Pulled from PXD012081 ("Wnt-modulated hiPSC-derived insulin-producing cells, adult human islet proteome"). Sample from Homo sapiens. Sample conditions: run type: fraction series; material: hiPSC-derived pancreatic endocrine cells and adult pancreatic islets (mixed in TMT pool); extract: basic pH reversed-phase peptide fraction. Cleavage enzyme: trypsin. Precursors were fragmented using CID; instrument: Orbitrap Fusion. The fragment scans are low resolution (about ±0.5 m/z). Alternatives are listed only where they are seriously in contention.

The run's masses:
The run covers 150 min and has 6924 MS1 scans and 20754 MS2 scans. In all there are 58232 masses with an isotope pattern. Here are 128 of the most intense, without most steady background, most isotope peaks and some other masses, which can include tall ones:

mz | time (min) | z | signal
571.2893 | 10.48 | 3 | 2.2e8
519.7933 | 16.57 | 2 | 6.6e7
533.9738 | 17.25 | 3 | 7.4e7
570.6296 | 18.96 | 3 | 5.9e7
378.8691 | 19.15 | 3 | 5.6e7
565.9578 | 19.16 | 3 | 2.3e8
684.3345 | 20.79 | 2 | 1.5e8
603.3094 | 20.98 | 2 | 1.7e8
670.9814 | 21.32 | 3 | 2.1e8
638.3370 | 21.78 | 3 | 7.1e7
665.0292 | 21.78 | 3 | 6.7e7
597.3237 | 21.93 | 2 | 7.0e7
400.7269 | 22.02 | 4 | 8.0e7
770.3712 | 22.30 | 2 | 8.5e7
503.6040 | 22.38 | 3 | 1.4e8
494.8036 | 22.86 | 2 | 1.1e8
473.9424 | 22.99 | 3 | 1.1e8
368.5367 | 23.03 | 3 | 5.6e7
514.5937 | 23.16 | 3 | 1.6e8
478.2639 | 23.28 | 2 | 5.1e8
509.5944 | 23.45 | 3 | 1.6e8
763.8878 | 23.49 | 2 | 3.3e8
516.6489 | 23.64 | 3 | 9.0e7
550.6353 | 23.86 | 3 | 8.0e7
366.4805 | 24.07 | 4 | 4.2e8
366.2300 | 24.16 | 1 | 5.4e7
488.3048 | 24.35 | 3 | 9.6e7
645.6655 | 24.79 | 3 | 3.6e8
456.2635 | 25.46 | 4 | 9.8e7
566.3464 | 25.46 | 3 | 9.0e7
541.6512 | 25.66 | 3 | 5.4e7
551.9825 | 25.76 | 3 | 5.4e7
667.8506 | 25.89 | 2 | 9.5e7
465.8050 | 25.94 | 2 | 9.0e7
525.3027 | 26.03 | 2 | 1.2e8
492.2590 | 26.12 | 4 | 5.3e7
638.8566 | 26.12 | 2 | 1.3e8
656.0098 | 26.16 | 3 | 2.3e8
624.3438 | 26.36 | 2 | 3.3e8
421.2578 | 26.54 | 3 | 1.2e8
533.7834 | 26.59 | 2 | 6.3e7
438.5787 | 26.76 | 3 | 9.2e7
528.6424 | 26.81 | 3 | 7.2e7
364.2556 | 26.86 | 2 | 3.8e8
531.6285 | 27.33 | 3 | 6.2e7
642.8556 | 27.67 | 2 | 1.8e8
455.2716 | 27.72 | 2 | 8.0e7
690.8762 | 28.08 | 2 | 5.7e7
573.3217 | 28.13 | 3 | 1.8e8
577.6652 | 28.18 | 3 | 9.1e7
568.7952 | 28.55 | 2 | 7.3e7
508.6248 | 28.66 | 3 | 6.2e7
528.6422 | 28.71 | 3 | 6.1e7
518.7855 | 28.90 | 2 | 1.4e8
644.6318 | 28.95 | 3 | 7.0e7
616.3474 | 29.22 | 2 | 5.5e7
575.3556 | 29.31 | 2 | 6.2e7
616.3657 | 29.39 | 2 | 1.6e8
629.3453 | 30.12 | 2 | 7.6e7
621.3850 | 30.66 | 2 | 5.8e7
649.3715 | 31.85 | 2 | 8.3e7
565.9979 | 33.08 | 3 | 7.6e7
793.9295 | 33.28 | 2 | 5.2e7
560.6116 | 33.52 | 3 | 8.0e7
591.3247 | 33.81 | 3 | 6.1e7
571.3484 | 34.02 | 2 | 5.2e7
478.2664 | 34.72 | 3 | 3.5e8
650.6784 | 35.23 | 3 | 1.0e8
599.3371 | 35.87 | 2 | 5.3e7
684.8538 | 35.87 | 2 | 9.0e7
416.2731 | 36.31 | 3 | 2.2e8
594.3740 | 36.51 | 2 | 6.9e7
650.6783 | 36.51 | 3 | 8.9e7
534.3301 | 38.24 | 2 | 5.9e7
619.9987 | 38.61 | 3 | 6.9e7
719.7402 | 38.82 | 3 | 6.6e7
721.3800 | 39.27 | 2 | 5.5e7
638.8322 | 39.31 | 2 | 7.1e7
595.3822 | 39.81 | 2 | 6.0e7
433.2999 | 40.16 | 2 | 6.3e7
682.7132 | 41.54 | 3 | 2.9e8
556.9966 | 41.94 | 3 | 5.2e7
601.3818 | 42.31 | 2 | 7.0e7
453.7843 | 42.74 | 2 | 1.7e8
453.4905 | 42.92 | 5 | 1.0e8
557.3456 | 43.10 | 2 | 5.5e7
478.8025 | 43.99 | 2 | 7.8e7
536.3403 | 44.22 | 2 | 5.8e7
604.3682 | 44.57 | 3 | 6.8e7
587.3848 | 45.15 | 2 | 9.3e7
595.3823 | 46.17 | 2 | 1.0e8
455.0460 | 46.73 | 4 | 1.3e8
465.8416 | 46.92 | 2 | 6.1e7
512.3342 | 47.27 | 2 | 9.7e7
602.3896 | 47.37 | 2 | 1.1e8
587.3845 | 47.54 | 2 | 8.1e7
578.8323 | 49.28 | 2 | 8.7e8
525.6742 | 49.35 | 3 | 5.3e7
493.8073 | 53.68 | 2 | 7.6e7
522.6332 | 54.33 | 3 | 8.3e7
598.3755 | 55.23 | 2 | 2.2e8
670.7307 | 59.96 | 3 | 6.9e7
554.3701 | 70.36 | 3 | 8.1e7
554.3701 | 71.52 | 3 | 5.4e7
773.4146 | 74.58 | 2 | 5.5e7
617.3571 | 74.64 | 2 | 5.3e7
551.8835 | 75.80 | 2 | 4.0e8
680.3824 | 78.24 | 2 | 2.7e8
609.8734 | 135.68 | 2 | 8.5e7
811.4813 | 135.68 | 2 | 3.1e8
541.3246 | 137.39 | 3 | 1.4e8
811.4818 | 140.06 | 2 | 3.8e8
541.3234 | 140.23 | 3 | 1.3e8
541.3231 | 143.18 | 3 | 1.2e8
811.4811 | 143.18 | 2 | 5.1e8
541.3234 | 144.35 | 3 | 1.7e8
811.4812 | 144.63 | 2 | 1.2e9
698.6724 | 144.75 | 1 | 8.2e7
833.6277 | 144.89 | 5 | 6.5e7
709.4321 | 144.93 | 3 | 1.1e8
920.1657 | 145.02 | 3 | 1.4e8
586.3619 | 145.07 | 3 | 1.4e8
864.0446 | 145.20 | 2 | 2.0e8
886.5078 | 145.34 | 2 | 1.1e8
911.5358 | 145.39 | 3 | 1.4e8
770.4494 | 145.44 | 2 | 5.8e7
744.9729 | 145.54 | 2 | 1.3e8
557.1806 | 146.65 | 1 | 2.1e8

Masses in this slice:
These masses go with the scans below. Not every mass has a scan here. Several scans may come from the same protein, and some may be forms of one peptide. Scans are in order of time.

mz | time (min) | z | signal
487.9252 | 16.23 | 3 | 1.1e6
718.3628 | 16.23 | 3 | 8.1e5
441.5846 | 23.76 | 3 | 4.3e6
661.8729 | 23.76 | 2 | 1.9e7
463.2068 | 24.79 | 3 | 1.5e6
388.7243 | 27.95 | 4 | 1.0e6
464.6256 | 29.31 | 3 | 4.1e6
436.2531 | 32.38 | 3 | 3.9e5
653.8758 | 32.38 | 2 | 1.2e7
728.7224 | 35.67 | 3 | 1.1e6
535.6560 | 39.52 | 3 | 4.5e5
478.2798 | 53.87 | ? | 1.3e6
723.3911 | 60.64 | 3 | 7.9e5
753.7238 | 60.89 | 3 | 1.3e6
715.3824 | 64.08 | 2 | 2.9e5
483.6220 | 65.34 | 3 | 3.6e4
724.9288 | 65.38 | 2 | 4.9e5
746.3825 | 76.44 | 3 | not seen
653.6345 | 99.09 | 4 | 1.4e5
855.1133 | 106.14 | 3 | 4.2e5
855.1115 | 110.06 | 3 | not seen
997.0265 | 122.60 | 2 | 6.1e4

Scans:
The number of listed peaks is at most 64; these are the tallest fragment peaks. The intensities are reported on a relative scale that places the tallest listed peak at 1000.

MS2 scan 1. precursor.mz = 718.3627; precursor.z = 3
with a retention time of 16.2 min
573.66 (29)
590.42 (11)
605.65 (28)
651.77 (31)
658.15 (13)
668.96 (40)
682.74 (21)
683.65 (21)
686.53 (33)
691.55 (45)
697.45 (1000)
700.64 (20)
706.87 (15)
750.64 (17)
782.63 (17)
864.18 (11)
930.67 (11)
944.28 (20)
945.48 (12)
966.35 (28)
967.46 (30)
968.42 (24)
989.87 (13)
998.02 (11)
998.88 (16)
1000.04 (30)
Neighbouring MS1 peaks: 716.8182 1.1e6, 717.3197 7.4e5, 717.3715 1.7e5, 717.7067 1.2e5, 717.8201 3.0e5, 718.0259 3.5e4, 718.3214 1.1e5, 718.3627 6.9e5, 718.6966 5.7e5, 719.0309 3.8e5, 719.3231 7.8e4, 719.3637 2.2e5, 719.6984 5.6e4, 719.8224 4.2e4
Sequences that fit:
1. [TMT6plex]-GC[Carbamidomethyl]M[Oxidation]EEK[TMT6plex]PQEVQTSR (high, 90%)
From: NAD-dependent protein deacetylase sirtuin-1 (SIRT1, Q96EB6)
Interpreted peaks: no assignments

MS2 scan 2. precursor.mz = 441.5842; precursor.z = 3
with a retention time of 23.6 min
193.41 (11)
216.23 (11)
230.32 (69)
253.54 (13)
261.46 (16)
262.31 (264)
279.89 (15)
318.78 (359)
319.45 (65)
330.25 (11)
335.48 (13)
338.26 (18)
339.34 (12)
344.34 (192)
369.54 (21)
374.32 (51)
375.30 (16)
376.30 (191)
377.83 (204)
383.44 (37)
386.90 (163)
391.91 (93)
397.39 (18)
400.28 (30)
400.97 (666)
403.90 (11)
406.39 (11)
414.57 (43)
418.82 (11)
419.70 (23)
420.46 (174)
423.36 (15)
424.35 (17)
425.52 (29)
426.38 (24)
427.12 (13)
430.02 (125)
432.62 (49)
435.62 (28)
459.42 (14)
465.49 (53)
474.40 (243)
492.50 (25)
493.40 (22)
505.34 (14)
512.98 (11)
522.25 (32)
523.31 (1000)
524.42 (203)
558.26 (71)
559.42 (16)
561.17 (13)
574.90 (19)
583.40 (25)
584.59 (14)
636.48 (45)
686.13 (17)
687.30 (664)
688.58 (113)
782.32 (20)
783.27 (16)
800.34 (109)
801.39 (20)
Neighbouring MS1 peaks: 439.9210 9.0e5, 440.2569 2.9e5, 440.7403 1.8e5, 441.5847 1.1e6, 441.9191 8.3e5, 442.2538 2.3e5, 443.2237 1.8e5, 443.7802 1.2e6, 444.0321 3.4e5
Sequences that fit:
1. [TMT6plex]-AEQEIM[Oxidation]K[TMT6plex] (very high, 99%)
From: Insulin-like growth factor 2 mRNA-binding protein 1 (IGF2BP1, Q9NZI8)
Interpreted peaks: {"y1": 376.30, "y2": 523.31, "y2^2": 262.31, "y3": 636.48, "y3^2": 318.78, "y4^2": 383.44, "b2": 430.02, "b3": 558.26, "b4": 687.30, "b4^2": 344.34, "b5": 800.34, "b5^2": 400.97, "b6^2": 474.40, "b5-18^2": 391.91, "y2 iso1": 524.42, "b3 iso1": 559.42, "b5 iso1": 801.39}

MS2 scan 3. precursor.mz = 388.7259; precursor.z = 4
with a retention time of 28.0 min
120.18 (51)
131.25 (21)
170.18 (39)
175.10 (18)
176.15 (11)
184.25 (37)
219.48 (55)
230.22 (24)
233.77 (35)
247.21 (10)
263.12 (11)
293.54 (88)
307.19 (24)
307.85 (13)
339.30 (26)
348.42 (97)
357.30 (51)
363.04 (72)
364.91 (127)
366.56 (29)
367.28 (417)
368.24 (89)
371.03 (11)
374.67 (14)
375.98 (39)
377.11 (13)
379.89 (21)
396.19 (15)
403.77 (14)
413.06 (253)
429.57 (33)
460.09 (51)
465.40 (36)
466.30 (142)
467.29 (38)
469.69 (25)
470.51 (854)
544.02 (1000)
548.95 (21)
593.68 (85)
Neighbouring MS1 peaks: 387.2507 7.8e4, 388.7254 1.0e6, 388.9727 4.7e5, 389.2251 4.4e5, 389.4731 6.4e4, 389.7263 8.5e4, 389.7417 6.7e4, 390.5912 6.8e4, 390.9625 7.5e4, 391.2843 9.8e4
Sequences that fit:
1. [TMT6plex]-HVFDEYK[TMT6plex]R (high, 90%)
From: Annexin A4 (ANXA4, P09525)
Interpreted peaks: {"y3^2": 348.42, "y4^2": 413.06, "y5^2": 470.51, "y6^2": 544.02, "y7^2": 593.68, "b1": 367.28, "b1^2": 184.25, "b2": 466.30, "b2^2": 233.77, "b3^2": 307.19, "b4^2": 364.91, "a1": 339.30, "imm. F": 120.18, "b1 iso1": 368.24, "b2 iso1": 467.29}

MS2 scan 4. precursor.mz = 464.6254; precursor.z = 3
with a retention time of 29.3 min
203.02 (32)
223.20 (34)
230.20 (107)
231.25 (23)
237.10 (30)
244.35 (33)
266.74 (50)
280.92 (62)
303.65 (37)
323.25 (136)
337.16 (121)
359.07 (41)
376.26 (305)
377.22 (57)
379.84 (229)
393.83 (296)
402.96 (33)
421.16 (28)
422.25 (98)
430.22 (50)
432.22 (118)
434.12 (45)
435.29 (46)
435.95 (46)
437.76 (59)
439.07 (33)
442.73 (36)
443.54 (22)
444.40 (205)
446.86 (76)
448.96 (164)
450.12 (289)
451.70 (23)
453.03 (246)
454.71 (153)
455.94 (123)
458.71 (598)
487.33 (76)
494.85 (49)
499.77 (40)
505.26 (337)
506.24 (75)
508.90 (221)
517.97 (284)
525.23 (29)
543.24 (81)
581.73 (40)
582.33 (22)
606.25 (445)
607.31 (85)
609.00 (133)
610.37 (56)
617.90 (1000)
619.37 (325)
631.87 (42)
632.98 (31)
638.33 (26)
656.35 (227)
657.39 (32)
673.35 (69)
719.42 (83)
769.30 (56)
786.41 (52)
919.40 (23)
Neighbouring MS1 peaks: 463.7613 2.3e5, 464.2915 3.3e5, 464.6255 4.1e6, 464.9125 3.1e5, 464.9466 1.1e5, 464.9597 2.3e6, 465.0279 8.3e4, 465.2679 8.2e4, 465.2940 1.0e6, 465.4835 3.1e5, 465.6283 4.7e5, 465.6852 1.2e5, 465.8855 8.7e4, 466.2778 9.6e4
Sequences that fit:
1. [TMT6plex]-RSSLLTEK[TMT6plex] (very high, 99%)
From: E3 ubiquitin-protein ligase HUWE1 (HUWE1, Q7Z6Z7)
Interpreted peaks: {"y1": 376.26, "y2": 505.26, "y3": 606.25, "y4": 719.42, "y6": 919.40, "b4": 673.35, "b4^2": 337.16, "b5": 786.41, "b5^2": 393.83, "b6^2": 444.40, "b7^2": 508.90, "y2-18": 487.33, "b3-17": 543.24, "prec-18^3": 458.71, "y1 iso1": 377.22, "y2 iso1": 506.24, "y3 iso1": 607.31}

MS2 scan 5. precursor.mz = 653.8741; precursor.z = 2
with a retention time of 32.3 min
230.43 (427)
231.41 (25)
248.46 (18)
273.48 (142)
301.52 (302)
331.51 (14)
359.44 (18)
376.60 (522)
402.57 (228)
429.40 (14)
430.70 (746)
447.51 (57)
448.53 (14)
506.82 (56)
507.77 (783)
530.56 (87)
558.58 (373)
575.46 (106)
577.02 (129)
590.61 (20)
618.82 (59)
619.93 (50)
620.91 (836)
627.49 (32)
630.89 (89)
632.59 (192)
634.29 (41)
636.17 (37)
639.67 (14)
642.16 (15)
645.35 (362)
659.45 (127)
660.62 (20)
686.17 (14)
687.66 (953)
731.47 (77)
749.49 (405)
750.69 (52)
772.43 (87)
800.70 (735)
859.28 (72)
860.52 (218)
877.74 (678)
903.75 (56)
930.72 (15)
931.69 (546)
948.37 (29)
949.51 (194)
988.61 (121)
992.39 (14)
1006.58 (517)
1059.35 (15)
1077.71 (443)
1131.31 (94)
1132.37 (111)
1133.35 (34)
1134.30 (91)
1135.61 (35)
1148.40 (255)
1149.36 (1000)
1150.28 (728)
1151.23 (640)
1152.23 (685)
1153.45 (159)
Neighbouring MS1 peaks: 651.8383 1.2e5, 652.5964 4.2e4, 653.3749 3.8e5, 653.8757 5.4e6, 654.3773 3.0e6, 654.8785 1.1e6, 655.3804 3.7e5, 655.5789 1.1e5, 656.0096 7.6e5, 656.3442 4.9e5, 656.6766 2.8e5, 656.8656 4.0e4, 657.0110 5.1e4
Relative to scan 2, the neutral mass is about 16.00 Da lighter. The peaks in common include that scan's b3, b4, b5 and y1. Moved by the same mass: that scan's y2 to 507.77.
Sequences that fit:
1. [TMT6plex]-AEQEIMK[TMT6plex] (very high, 99%)
From: Insulin-like growth factor 2 mRNA-binding protein 1 (IGF2BP1, Q9NZI8)
Interpreted peaks: {"y1": 376.60, "y2": 507.77, "y4": 749.49, "y5": 877.74, "y6": 1006.58, "b1": 301.52, "b2": 430.70, "b3": 558.58, "b4": 687.66, "b5": 800.70, "b6": 931.69, "a1": 273.48, "a2": 402.57, "a3": 530.56, "a6": 903.75, "prec-18^2": 645.35}

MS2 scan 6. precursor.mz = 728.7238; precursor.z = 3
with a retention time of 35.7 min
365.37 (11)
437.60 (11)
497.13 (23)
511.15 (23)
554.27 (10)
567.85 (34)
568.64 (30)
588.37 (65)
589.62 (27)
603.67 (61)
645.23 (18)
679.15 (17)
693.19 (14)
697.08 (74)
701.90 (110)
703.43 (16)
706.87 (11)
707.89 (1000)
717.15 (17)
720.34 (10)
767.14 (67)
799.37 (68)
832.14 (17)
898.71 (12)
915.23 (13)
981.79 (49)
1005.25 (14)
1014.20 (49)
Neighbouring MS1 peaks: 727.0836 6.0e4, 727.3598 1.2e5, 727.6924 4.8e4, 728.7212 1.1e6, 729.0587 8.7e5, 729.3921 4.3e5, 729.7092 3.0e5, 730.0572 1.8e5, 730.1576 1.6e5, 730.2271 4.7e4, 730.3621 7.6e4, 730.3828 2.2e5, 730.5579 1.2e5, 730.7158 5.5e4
Sequences that fit:
1. [TMT6plex]-K[TMT6plex]AASGFNAM[Oxidation]EDAQTLR (very high, 99%)
From: Annexin A4 (ANXA4, P09525)
Interpreted peaks: {"y5": 588.37, "b6^2": 511.15, "b7^2": 567.85, "b8^2": 603.67}

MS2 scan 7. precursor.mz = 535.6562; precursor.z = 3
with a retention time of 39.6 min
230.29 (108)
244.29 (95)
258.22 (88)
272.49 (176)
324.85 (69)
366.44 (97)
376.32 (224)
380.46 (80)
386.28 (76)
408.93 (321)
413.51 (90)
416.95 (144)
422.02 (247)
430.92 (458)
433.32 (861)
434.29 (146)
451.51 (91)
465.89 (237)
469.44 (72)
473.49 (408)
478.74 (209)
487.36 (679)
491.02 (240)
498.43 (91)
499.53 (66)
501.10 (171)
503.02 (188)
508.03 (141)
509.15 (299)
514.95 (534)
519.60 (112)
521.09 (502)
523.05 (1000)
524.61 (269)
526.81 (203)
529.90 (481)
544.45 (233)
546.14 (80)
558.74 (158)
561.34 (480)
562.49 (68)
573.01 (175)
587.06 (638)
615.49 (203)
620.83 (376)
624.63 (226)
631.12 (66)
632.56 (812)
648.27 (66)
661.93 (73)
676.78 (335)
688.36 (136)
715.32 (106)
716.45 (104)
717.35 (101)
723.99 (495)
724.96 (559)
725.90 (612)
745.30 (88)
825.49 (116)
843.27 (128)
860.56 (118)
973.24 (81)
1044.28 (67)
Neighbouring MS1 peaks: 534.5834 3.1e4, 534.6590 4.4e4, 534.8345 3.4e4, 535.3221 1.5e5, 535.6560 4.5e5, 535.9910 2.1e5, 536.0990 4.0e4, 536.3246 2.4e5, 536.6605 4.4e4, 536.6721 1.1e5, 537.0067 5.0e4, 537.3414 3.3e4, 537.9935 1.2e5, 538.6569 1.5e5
Sequences that fit:
1. [TMT6plex]-REPFTIAQGK[TMT6plex] (very high, 99%)
From: Protein DEK (DEK, P35659)
Interpreted peaks: {"y1": 376.32, "y2": 433.32, "y3": 561.34, "y4": 632.56, "y8^2": 546.14, "b1": 386.28, "b2^2": 258.22, "b4^2": 380.46, "b5": 860.56, "b5^2": 430.92, "b7^2": 523.05, "b8^2": 587.06, "b9^2": 615.49, "a2 or b6^2": 487.36, "prec-18^3": 529.90, "y2 iso1": 434.29, "y3 iso1": 562.49}

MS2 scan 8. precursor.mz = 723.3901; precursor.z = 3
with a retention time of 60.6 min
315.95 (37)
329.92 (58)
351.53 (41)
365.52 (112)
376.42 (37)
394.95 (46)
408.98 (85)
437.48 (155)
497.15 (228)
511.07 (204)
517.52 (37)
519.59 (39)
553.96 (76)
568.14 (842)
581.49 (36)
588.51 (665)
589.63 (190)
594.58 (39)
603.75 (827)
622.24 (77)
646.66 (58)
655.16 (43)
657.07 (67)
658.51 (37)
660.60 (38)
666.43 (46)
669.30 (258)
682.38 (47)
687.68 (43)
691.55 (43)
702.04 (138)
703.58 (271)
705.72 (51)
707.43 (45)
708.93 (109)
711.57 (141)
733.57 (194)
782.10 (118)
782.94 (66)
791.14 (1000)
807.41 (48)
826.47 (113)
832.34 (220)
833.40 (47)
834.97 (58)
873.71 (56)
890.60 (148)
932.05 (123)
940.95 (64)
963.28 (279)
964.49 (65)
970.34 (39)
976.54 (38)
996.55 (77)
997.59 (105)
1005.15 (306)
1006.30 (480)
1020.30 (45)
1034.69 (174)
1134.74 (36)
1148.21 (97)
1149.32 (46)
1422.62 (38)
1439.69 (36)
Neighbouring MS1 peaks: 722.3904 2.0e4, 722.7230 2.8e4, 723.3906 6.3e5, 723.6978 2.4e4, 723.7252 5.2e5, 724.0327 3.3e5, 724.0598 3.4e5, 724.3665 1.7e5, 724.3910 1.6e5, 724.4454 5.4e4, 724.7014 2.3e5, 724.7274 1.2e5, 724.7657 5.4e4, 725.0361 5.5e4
Against scan 6, the neutral mass is about 16.00 Da lighter. Shared peaks include that scan's b6^2, b7^2, b8^2 and y5.
Sequences that fit:
1. [TMT6plex]-K[TMT6plex]AASGFNAMEDAQTLR (very high, 99%)
From: Annexin A4 (ANXA4, P09525)
Interpreted peaks: {"y4": 517.52, "y5": 588.51, "y6": 703.58, "y7": 832.34, "y9": 1034.69, "y13": 1439.69, "b2": 658.51, "b2^2": 329.92, "b3^2": 365.52, "b4^2": 408.98, "b5": 873.71, "b5^2": 437.48, "b6^2": 511.07, "b7": 1134.74, "b7^2": 568.14, "b8^2": 603.75, "b9^2": 669.30, "b10^2": 733.57, "b11^2": 791.14, "b12^2": 826.47, "b13^2": 890.60, "b15^2": 997.59, "b11-18^2": 782.10, "b14-18^2": 932.05, "b3-18 or y13-18^2": 711.57, "y5 iso1": 589.63, "y7 iso1": 833.40}

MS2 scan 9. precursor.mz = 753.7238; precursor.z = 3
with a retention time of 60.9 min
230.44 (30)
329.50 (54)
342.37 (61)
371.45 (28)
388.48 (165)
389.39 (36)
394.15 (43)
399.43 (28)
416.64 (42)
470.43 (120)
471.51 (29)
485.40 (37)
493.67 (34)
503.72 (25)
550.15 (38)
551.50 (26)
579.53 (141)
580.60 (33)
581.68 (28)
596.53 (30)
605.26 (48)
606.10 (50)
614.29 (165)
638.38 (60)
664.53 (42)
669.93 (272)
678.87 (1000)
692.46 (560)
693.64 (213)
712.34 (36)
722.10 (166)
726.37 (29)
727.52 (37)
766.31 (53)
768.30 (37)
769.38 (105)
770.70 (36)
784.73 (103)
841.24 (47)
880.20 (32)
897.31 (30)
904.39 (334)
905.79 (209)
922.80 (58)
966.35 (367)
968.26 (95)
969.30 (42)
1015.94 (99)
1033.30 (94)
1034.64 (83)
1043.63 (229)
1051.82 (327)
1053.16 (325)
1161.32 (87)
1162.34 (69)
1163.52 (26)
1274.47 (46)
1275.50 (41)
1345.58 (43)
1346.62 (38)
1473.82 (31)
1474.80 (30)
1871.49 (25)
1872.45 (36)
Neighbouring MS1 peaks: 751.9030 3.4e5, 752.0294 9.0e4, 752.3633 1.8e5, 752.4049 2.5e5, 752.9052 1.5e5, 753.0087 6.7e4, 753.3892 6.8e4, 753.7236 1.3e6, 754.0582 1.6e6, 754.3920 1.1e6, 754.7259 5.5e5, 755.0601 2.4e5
Sequences that fit:
1. [TMT6plex]-VSYIPDEQIAQGPEN[Deamidated]GRR (high, 90%)
From: Insulin-like growth factor 2 mRNA-binding protein 1 (IGF2BP1, Q9NZI8)
Interpreted peaks: {"y14^2": 784.73, "y15^2": 841.24, "y17^2": 966.35, "b3": 579.53, "b4": 692.46, "b6": 904.39, "b7": 1033.30, "b8": 1161.32, "b9": 1274.47, "b10": 1345.58, "b11": 1473.82, "y6-17": 712.34, "y7-18": 768.30, "y7-17": 769.38, "y8-17": 897.31, "y3 or a2": 388.48, "y5-18 or y11^2": 614.29, "b3 iso1": 580.60, "b4 iso1": 693.64, "b8 iso1": 1162.34, "b9 iso1": 1275.50, "b10 iso1": 1346.62, "b11 iso1": 1474.80}

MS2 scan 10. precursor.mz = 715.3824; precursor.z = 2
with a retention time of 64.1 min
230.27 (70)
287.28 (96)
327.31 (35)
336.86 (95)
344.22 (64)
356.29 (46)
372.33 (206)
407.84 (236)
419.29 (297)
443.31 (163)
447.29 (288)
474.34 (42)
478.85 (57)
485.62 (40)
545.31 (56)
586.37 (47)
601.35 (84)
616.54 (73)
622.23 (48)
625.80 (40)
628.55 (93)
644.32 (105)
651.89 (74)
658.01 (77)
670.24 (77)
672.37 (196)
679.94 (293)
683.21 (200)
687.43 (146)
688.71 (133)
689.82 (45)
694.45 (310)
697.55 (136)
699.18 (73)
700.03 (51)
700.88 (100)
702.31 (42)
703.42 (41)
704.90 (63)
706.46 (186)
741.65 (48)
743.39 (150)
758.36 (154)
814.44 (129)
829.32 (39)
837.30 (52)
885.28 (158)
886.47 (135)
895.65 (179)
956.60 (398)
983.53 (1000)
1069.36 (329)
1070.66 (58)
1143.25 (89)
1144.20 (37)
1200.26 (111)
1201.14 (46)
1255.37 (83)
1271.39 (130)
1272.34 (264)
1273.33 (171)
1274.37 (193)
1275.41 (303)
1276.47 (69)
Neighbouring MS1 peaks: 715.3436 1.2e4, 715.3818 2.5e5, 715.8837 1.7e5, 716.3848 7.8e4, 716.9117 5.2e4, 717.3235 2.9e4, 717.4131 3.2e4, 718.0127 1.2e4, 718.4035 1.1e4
Sequences that fit:
1. [TMT6plex]-GC[Carbamidomethyl]PGAAAAALWR (very high, 99%)
From: NAD-dependent protein deacetylase sirtuin-1 (SIRT1, Q96EB6)
Interpreted peaks: {"y3": 474.34, "y4": 545.31, "y5": 616.54, "y6": 687.43, "y7": 758.36, "y9": 886.47, "y10": 983.53, "b1": 287.28, "b2": 447.29, "b4": 601.35, "b5": 672.37, "b6": 743.39, "b7": 814.44, "b9": 956.60, "a2": 419.29, "a5": 644.32, "prec-18^2": 706.46}

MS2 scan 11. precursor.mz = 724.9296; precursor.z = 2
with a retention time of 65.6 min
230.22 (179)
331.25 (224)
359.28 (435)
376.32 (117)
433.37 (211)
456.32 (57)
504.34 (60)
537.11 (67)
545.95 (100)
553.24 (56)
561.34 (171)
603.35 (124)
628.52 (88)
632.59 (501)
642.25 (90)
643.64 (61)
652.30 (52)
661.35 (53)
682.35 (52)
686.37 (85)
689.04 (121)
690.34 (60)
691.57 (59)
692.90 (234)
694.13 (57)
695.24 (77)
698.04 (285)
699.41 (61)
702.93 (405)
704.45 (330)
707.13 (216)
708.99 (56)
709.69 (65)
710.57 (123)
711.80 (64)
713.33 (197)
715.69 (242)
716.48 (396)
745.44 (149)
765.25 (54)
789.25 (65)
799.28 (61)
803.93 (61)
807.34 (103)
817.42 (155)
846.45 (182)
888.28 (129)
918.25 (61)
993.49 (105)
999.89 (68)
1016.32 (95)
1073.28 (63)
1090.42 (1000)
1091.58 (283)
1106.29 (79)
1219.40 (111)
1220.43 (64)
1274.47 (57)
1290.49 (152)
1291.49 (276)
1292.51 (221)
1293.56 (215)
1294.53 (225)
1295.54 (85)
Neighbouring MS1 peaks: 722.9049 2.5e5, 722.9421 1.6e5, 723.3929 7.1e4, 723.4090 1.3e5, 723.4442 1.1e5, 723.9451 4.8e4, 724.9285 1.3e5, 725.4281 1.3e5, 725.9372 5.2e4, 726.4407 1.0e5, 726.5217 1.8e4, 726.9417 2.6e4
Against scan 7, the neutral mass is about 156.10 Da lighter. The peaks in common include that scan's y1, y2, y3, y4 and y8^2. Moved by the same mass: scan 7's b5 to 704.45 (b4 here).
Sequences that fit:
1. [TMT6plex]-EPFTIAQGK[TMT6plex] (very high, 99%)
From: Protein DEK (DEK, P35659)
Interpreted peaks: {"y1": 376.32, "y2": 433.37, "y3": 561.34, "y4": 632.59, "y5": 745.44, "y6": 846.45, "y7": 993.49, "y8": 1090.42, "y8^2": 545.95, "b1": 359.28, "b2": 456.32, "b3": 603.35, "b4": 704.45, "b5": 817.42, "b6": 888.28, "b7": 1016.32, "b4-18": 686.37, "b5-18": 799.28, "a1": 331.25, "y8 iso1": 1091.58}

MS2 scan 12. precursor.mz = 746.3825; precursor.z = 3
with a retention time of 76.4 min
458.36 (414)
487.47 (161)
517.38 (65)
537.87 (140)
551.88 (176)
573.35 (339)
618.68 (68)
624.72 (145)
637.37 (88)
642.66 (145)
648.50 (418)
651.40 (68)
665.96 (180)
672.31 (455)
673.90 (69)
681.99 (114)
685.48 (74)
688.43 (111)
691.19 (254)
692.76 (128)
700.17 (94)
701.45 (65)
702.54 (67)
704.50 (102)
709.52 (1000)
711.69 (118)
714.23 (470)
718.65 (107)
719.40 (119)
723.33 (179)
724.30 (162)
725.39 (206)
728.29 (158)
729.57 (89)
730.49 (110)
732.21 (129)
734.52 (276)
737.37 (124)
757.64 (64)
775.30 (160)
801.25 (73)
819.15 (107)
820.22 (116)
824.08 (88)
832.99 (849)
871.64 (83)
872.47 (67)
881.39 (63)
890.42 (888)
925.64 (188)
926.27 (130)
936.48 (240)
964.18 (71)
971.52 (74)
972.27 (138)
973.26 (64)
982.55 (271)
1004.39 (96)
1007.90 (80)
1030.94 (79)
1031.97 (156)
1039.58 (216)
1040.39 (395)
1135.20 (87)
Sequences that fit:
1. [TMT6plex]-SLSAGGRDEGNYLDDALVR (very high, 99%)
From: Annexin A4 (ANXA4, P09525)
Interpreted peaks: {"y4": 458.36, "y5": 573.35, "y6": 688.43, "y7": 801.25, "b3": 517.38, "b6": 702.54, "b8^2": 487.47, "b9^2": 551.88, "b11^2": 637.37, "b13^2": 775.30, "b14^2": 832.99, "b15^2": 890.42, "b16^2": 926.27, "b17^2": 982.55, "b18^2": 1031.97, "b14-18^2": 824.08, "b15-18^2": 881.39}

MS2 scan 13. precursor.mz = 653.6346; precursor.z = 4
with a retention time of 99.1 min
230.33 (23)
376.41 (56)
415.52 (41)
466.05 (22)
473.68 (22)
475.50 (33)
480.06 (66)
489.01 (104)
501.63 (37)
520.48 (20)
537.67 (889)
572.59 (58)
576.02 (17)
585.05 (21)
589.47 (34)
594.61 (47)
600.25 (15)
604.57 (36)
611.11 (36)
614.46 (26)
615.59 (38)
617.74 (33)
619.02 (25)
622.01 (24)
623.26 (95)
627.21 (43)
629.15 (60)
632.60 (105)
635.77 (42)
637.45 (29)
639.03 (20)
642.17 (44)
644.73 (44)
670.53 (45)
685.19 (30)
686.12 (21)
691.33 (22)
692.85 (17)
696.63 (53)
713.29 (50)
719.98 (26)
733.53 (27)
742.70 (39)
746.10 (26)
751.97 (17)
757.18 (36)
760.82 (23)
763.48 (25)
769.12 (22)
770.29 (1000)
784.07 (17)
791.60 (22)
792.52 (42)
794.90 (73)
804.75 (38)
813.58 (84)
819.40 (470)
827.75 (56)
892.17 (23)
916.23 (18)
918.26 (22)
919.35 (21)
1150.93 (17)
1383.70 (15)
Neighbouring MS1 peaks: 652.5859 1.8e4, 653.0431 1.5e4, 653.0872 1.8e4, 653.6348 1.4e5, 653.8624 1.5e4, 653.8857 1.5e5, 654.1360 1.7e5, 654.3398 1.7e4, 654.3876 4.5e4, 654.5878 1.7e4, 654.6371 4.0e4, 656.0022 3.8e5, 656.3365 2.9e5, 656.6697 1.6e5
Sequences that fit:
1. [TMT6plex]-LK[TMT6plex]EEN[Deamidated]FFGPK[TMT6plex]EEVK[TMT6plex] (high, 95%)
From: Insulin-like growth factor 2 mRNA-binding protein 1 (IGF2BP1, Q9NZI8)
Interpreted peaks: {"y1": 376.41, "y2": 475.50, "y3": 604.57, "y4": 733.53, "y7^2": 623.26, "y8^2": 696.63, "y9^2": 770.29, "y10^2": 827.75, "y11^2": 892.17, "b5^2": 537.67}

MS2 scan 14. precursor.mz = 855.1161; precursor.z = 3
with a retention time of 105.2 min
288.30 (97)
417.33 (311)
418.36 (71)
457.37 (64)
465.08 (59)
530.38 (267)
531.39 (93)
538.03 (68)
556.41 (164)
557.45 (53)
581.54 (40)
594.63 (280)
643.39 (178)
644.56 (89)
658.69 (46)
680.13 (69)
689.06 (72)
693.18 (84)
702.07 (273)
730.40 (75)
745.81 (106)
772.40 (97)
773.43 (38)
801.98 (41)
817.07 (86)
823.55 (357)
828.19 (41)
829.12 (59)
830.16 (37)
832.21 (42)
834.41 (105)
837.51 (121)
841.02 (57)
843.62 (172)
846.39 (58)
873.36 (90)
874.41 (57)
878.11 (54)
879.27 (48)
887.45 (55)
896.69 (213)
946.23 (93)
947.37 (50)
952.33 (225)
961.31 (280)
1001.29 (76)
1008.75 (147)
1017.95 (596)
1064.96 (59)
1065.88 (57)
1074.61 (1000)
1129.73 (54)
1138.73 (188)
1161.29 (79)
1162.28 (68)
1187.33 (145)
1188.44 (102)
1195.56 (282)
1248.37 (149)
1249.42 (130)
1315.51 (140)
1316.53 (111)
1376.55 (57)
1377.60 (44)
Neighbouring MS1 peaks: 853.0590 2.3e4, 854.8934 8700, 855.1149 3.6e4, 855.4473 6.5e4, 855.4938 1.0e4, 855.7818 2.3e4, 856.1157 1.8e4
Sequences that fit:
1. [TMT6plex]-QVVSSSEQLQSC[Carbamidomethyl]QTEIIELR (very high, 99%)
Interpreted peaks: {"y2": 288.30, "y3": 417.33, "y4": 530.38, "y6": 772.40, "y7": 873.36, "y9^2": 581.54, "y10": 1248.37, "y11": 1376.55, "y11^2": 689.06, "y12^2": 745.81, "b2": 457.37, "b3": 556.41, "b5": 730.40, "b8": 1074.61, "b10": 1315.51, "b11^2": 702.07, "b14^2": 896.69, "b16^2": 1017.95, "b18^2": 1138.73, "b19^2": 1195.56, "b14-18^2": 887.45, "b16-18^2": 1008.75, "b18-18^2": 1129.73, "y5 or b4": 643.39, "y16^2 or b15^2": 961.31, "y3 iso1": 418.36, "y4 iso1": 531.39, "b3 iso1": 557.45, "y6 iso1": 773.43, "y7 iso1": 874.41, "y10 iso1": 1249.42, "b10 iso1": 1316.53, "y11 iso1": 1377.60}

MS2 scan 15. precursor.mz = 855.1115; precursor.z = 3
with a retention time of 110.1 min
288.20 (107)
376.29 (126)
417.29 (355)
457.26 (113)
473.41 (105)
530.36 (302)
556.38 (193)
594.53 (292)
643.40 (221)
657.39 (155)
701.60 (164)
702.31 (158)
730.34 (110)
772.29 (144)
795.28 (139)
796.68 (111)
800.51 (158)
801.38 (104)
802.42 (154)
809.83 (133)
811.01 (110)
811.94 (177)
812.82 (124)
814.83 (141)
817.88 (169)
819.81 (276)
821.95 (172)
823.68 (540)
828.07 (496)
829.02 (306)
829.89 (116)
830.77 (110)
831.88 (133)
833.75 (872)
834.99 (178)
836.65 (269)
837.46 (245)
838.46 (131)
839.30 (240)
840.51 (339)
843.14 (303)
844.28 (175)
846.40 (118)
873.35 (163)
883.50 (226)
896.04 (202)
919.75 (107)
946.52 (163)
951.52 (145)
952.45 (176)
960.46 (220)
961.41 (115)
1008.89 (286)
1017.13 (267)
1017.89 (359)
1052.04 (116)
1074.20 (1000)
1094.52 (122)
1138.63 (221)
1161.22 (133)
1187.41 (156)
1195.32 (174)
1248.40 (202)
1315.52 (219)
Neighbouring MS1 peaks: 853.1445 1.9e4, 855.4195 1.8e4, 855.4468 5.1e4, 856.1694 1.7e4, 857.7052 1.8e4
Same precursor as scan 14, but 5 min later. The peaks in common include that scan's b5, b16^2, b18^2, b19^2, y2, y3, y4 and y7.
Sequences that fit:
1. [TMT6plex]-QVVSSSEQLQSC[Carbamidomethyl]QTEIIELR (very high, 99%)
Interpreted peaks: {"y2": 288.20, "y3": 417.29, "y4": 530.36, "y7": 873.35, "b2": 457.26, "b3": 556.38, "b5": 730.34, "b7": 946.52, "b13^2": 846.40, "b16^2": 1017.89, "b17^2": 1074.20, "b18^2": 1138.63, "b19^2": 1195.32, "y5 or b4": 643.40, "y13-18^2 or b6-17": 800.51}

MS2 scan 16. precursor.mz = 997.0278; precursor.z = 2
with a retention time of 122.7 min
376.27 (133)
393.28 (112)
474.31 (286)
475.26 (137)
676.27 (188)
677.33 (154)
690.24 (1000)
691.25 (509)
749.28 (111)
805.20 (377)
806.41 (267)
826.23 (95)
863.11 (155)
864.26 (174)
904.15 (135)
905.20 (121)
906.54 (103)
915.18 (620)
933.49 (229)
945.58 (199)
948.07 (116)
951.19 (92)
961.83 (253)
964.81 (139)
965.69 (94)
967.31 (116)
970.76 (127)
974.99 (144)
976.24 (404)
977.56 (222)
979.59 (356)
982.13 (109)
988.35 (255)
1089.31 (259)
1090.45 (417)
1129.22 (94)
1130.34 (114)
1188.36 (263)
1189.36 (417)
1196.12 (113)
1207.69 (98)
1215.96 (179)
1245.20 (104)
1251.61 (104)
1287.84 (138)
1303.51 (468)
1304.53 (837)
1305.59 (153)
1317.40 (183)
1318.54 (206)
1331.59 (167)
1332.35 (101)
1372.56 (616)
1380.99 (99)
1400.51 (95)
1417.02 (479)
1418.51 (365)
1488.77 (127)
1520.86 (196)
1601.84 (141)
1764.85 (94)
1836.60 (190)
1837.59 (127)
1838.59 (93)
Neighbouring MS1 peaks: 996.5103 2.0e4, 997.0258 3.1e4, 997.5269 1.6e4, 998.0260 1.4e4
Sequences that fit:
1. [TMT6plex]-YINENLIVN[Deamidated]TDELGR (very high, 98%)
From: T-complex protein 1 subunit alpha (TCP1, P17987)
Interpreted peaks: {"y4": 474.31, "y6": 690.24, "y7": 805.20, "y8": 904.15, "y10": 1130.34, "b1": 393.28, "b4": 749.28, "b5": 863.11, "b6": 976.24, "b7": 1089.31, "b8": 1188.36, "b9": 1303.51, "y6 iso1": 691.25}

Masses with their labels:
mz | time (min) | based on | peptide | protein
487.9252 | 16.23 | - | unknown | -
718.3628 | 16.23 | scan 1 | [TMT6plex]-GC[Carbamidomethyl]M[Oxidation]EEK[TMT6plex]PQEVQTSR | SIRT1
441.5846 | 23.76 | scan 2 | [TMT6plex]-AEQEIM[Oxidation]K[TMT6plex] | IGF2BP1
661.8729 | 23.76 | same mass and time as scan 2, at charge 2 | [TMT6plex]-AEQEIM[Oxidation]K[TMT6plex] | IGF2BP1
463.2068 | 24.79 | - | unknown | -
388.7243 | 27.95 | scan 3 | [TMT6plex]-HVFDEYK[TMT6plex]R | ANXA4
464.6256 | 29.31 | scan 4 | [TMT6plex]-RSSLLTEK[TMT6plex] | HUWE1
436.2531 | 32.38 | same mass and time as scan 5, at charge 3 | [TMT6plex]-AEQEIMK[TMT6plex] | IGF2BP1
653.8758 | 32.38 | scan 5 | [TMT6plex]-AEQEIMK[TMT6plex] | IGF2BP1
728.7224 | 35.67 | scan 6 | [TMT6plex]-K[TMT6plex]AASGFNAM[Oxidation]EDAQTLR | ANXA4
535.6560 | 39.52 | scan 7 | [TMT6plex]-REPFTIAQGK[TMT6plex] | DEK
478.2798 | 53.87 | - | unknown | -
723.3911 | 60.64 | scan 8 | [TMT6plex]-K[TMT6plex]AASGFNAMEDAQTLR | ANXA4
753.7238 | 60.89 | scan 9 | [TMT6plex]-VSYIPDEQIAQGPEN[Deamidated]GRR | IGF2BP1
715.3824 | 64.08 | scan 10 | [TMT6plex]-GC[Carbamidomethyl]PGAAAAALWR | SIRT1
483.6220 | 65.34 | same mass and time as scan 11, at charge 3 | [TMT6plex]-EPFTIAQGK[TMT6plex] | DEK
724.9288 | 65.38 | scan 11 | [TMT6plex]-EPFTIAQGK[TMT6plex] | DEK
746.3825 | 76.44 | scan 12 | [TMT6plex]-SLSAGGRDEGNYLDDALVR | ANXA4
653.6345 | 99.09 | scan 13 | [TMT6plex]-LK[TMT6plex]EEN[Deamidated]FFGPK[TMT6plex]EEVK[TMT6plex] | IGF2BP1
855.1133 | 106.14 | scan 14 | [TMT6plex]-QVVSSSEQLQSC[Carbamidomethyl]QTEIIELR | -
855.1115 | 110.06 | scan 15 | [TMT6plex]-QVVSSSEQLQSC[Carbamidomethyl]QTEIIELR | -
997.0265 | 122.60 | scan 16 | [TMT6plex]-YINENLIVN[Deamidated]TDELGR | TCP1

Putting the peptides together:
- Scans 1 and 10: 2 peptides of NAD-dependent protein deacetylase sirtuin-1 (SIRT1, Q96EB6). These scans cover residues 66-77 and 573-586 of its 747 residues.
- Scans 2, 5, 9 and 13: 3 peptides of Insulin-like growth factor 2 mRNA-binding protein 1 (IGF2BP1, Q9NZI8). These scans cover residues 151-168, 339-345 and 474-487 of its 577 residues.
- Scans 3, 6, 8 and 12: 3 peptides of Annexin A4 (ANXA4, P09525). These scans cover residues 9-24, 154-172 and 207-214 of its 319 residues.
- Scans 7 and 11: 2 peptides of Protein DEK (DEK, P35659). These scans cover residues 75-84 of its 375 residues.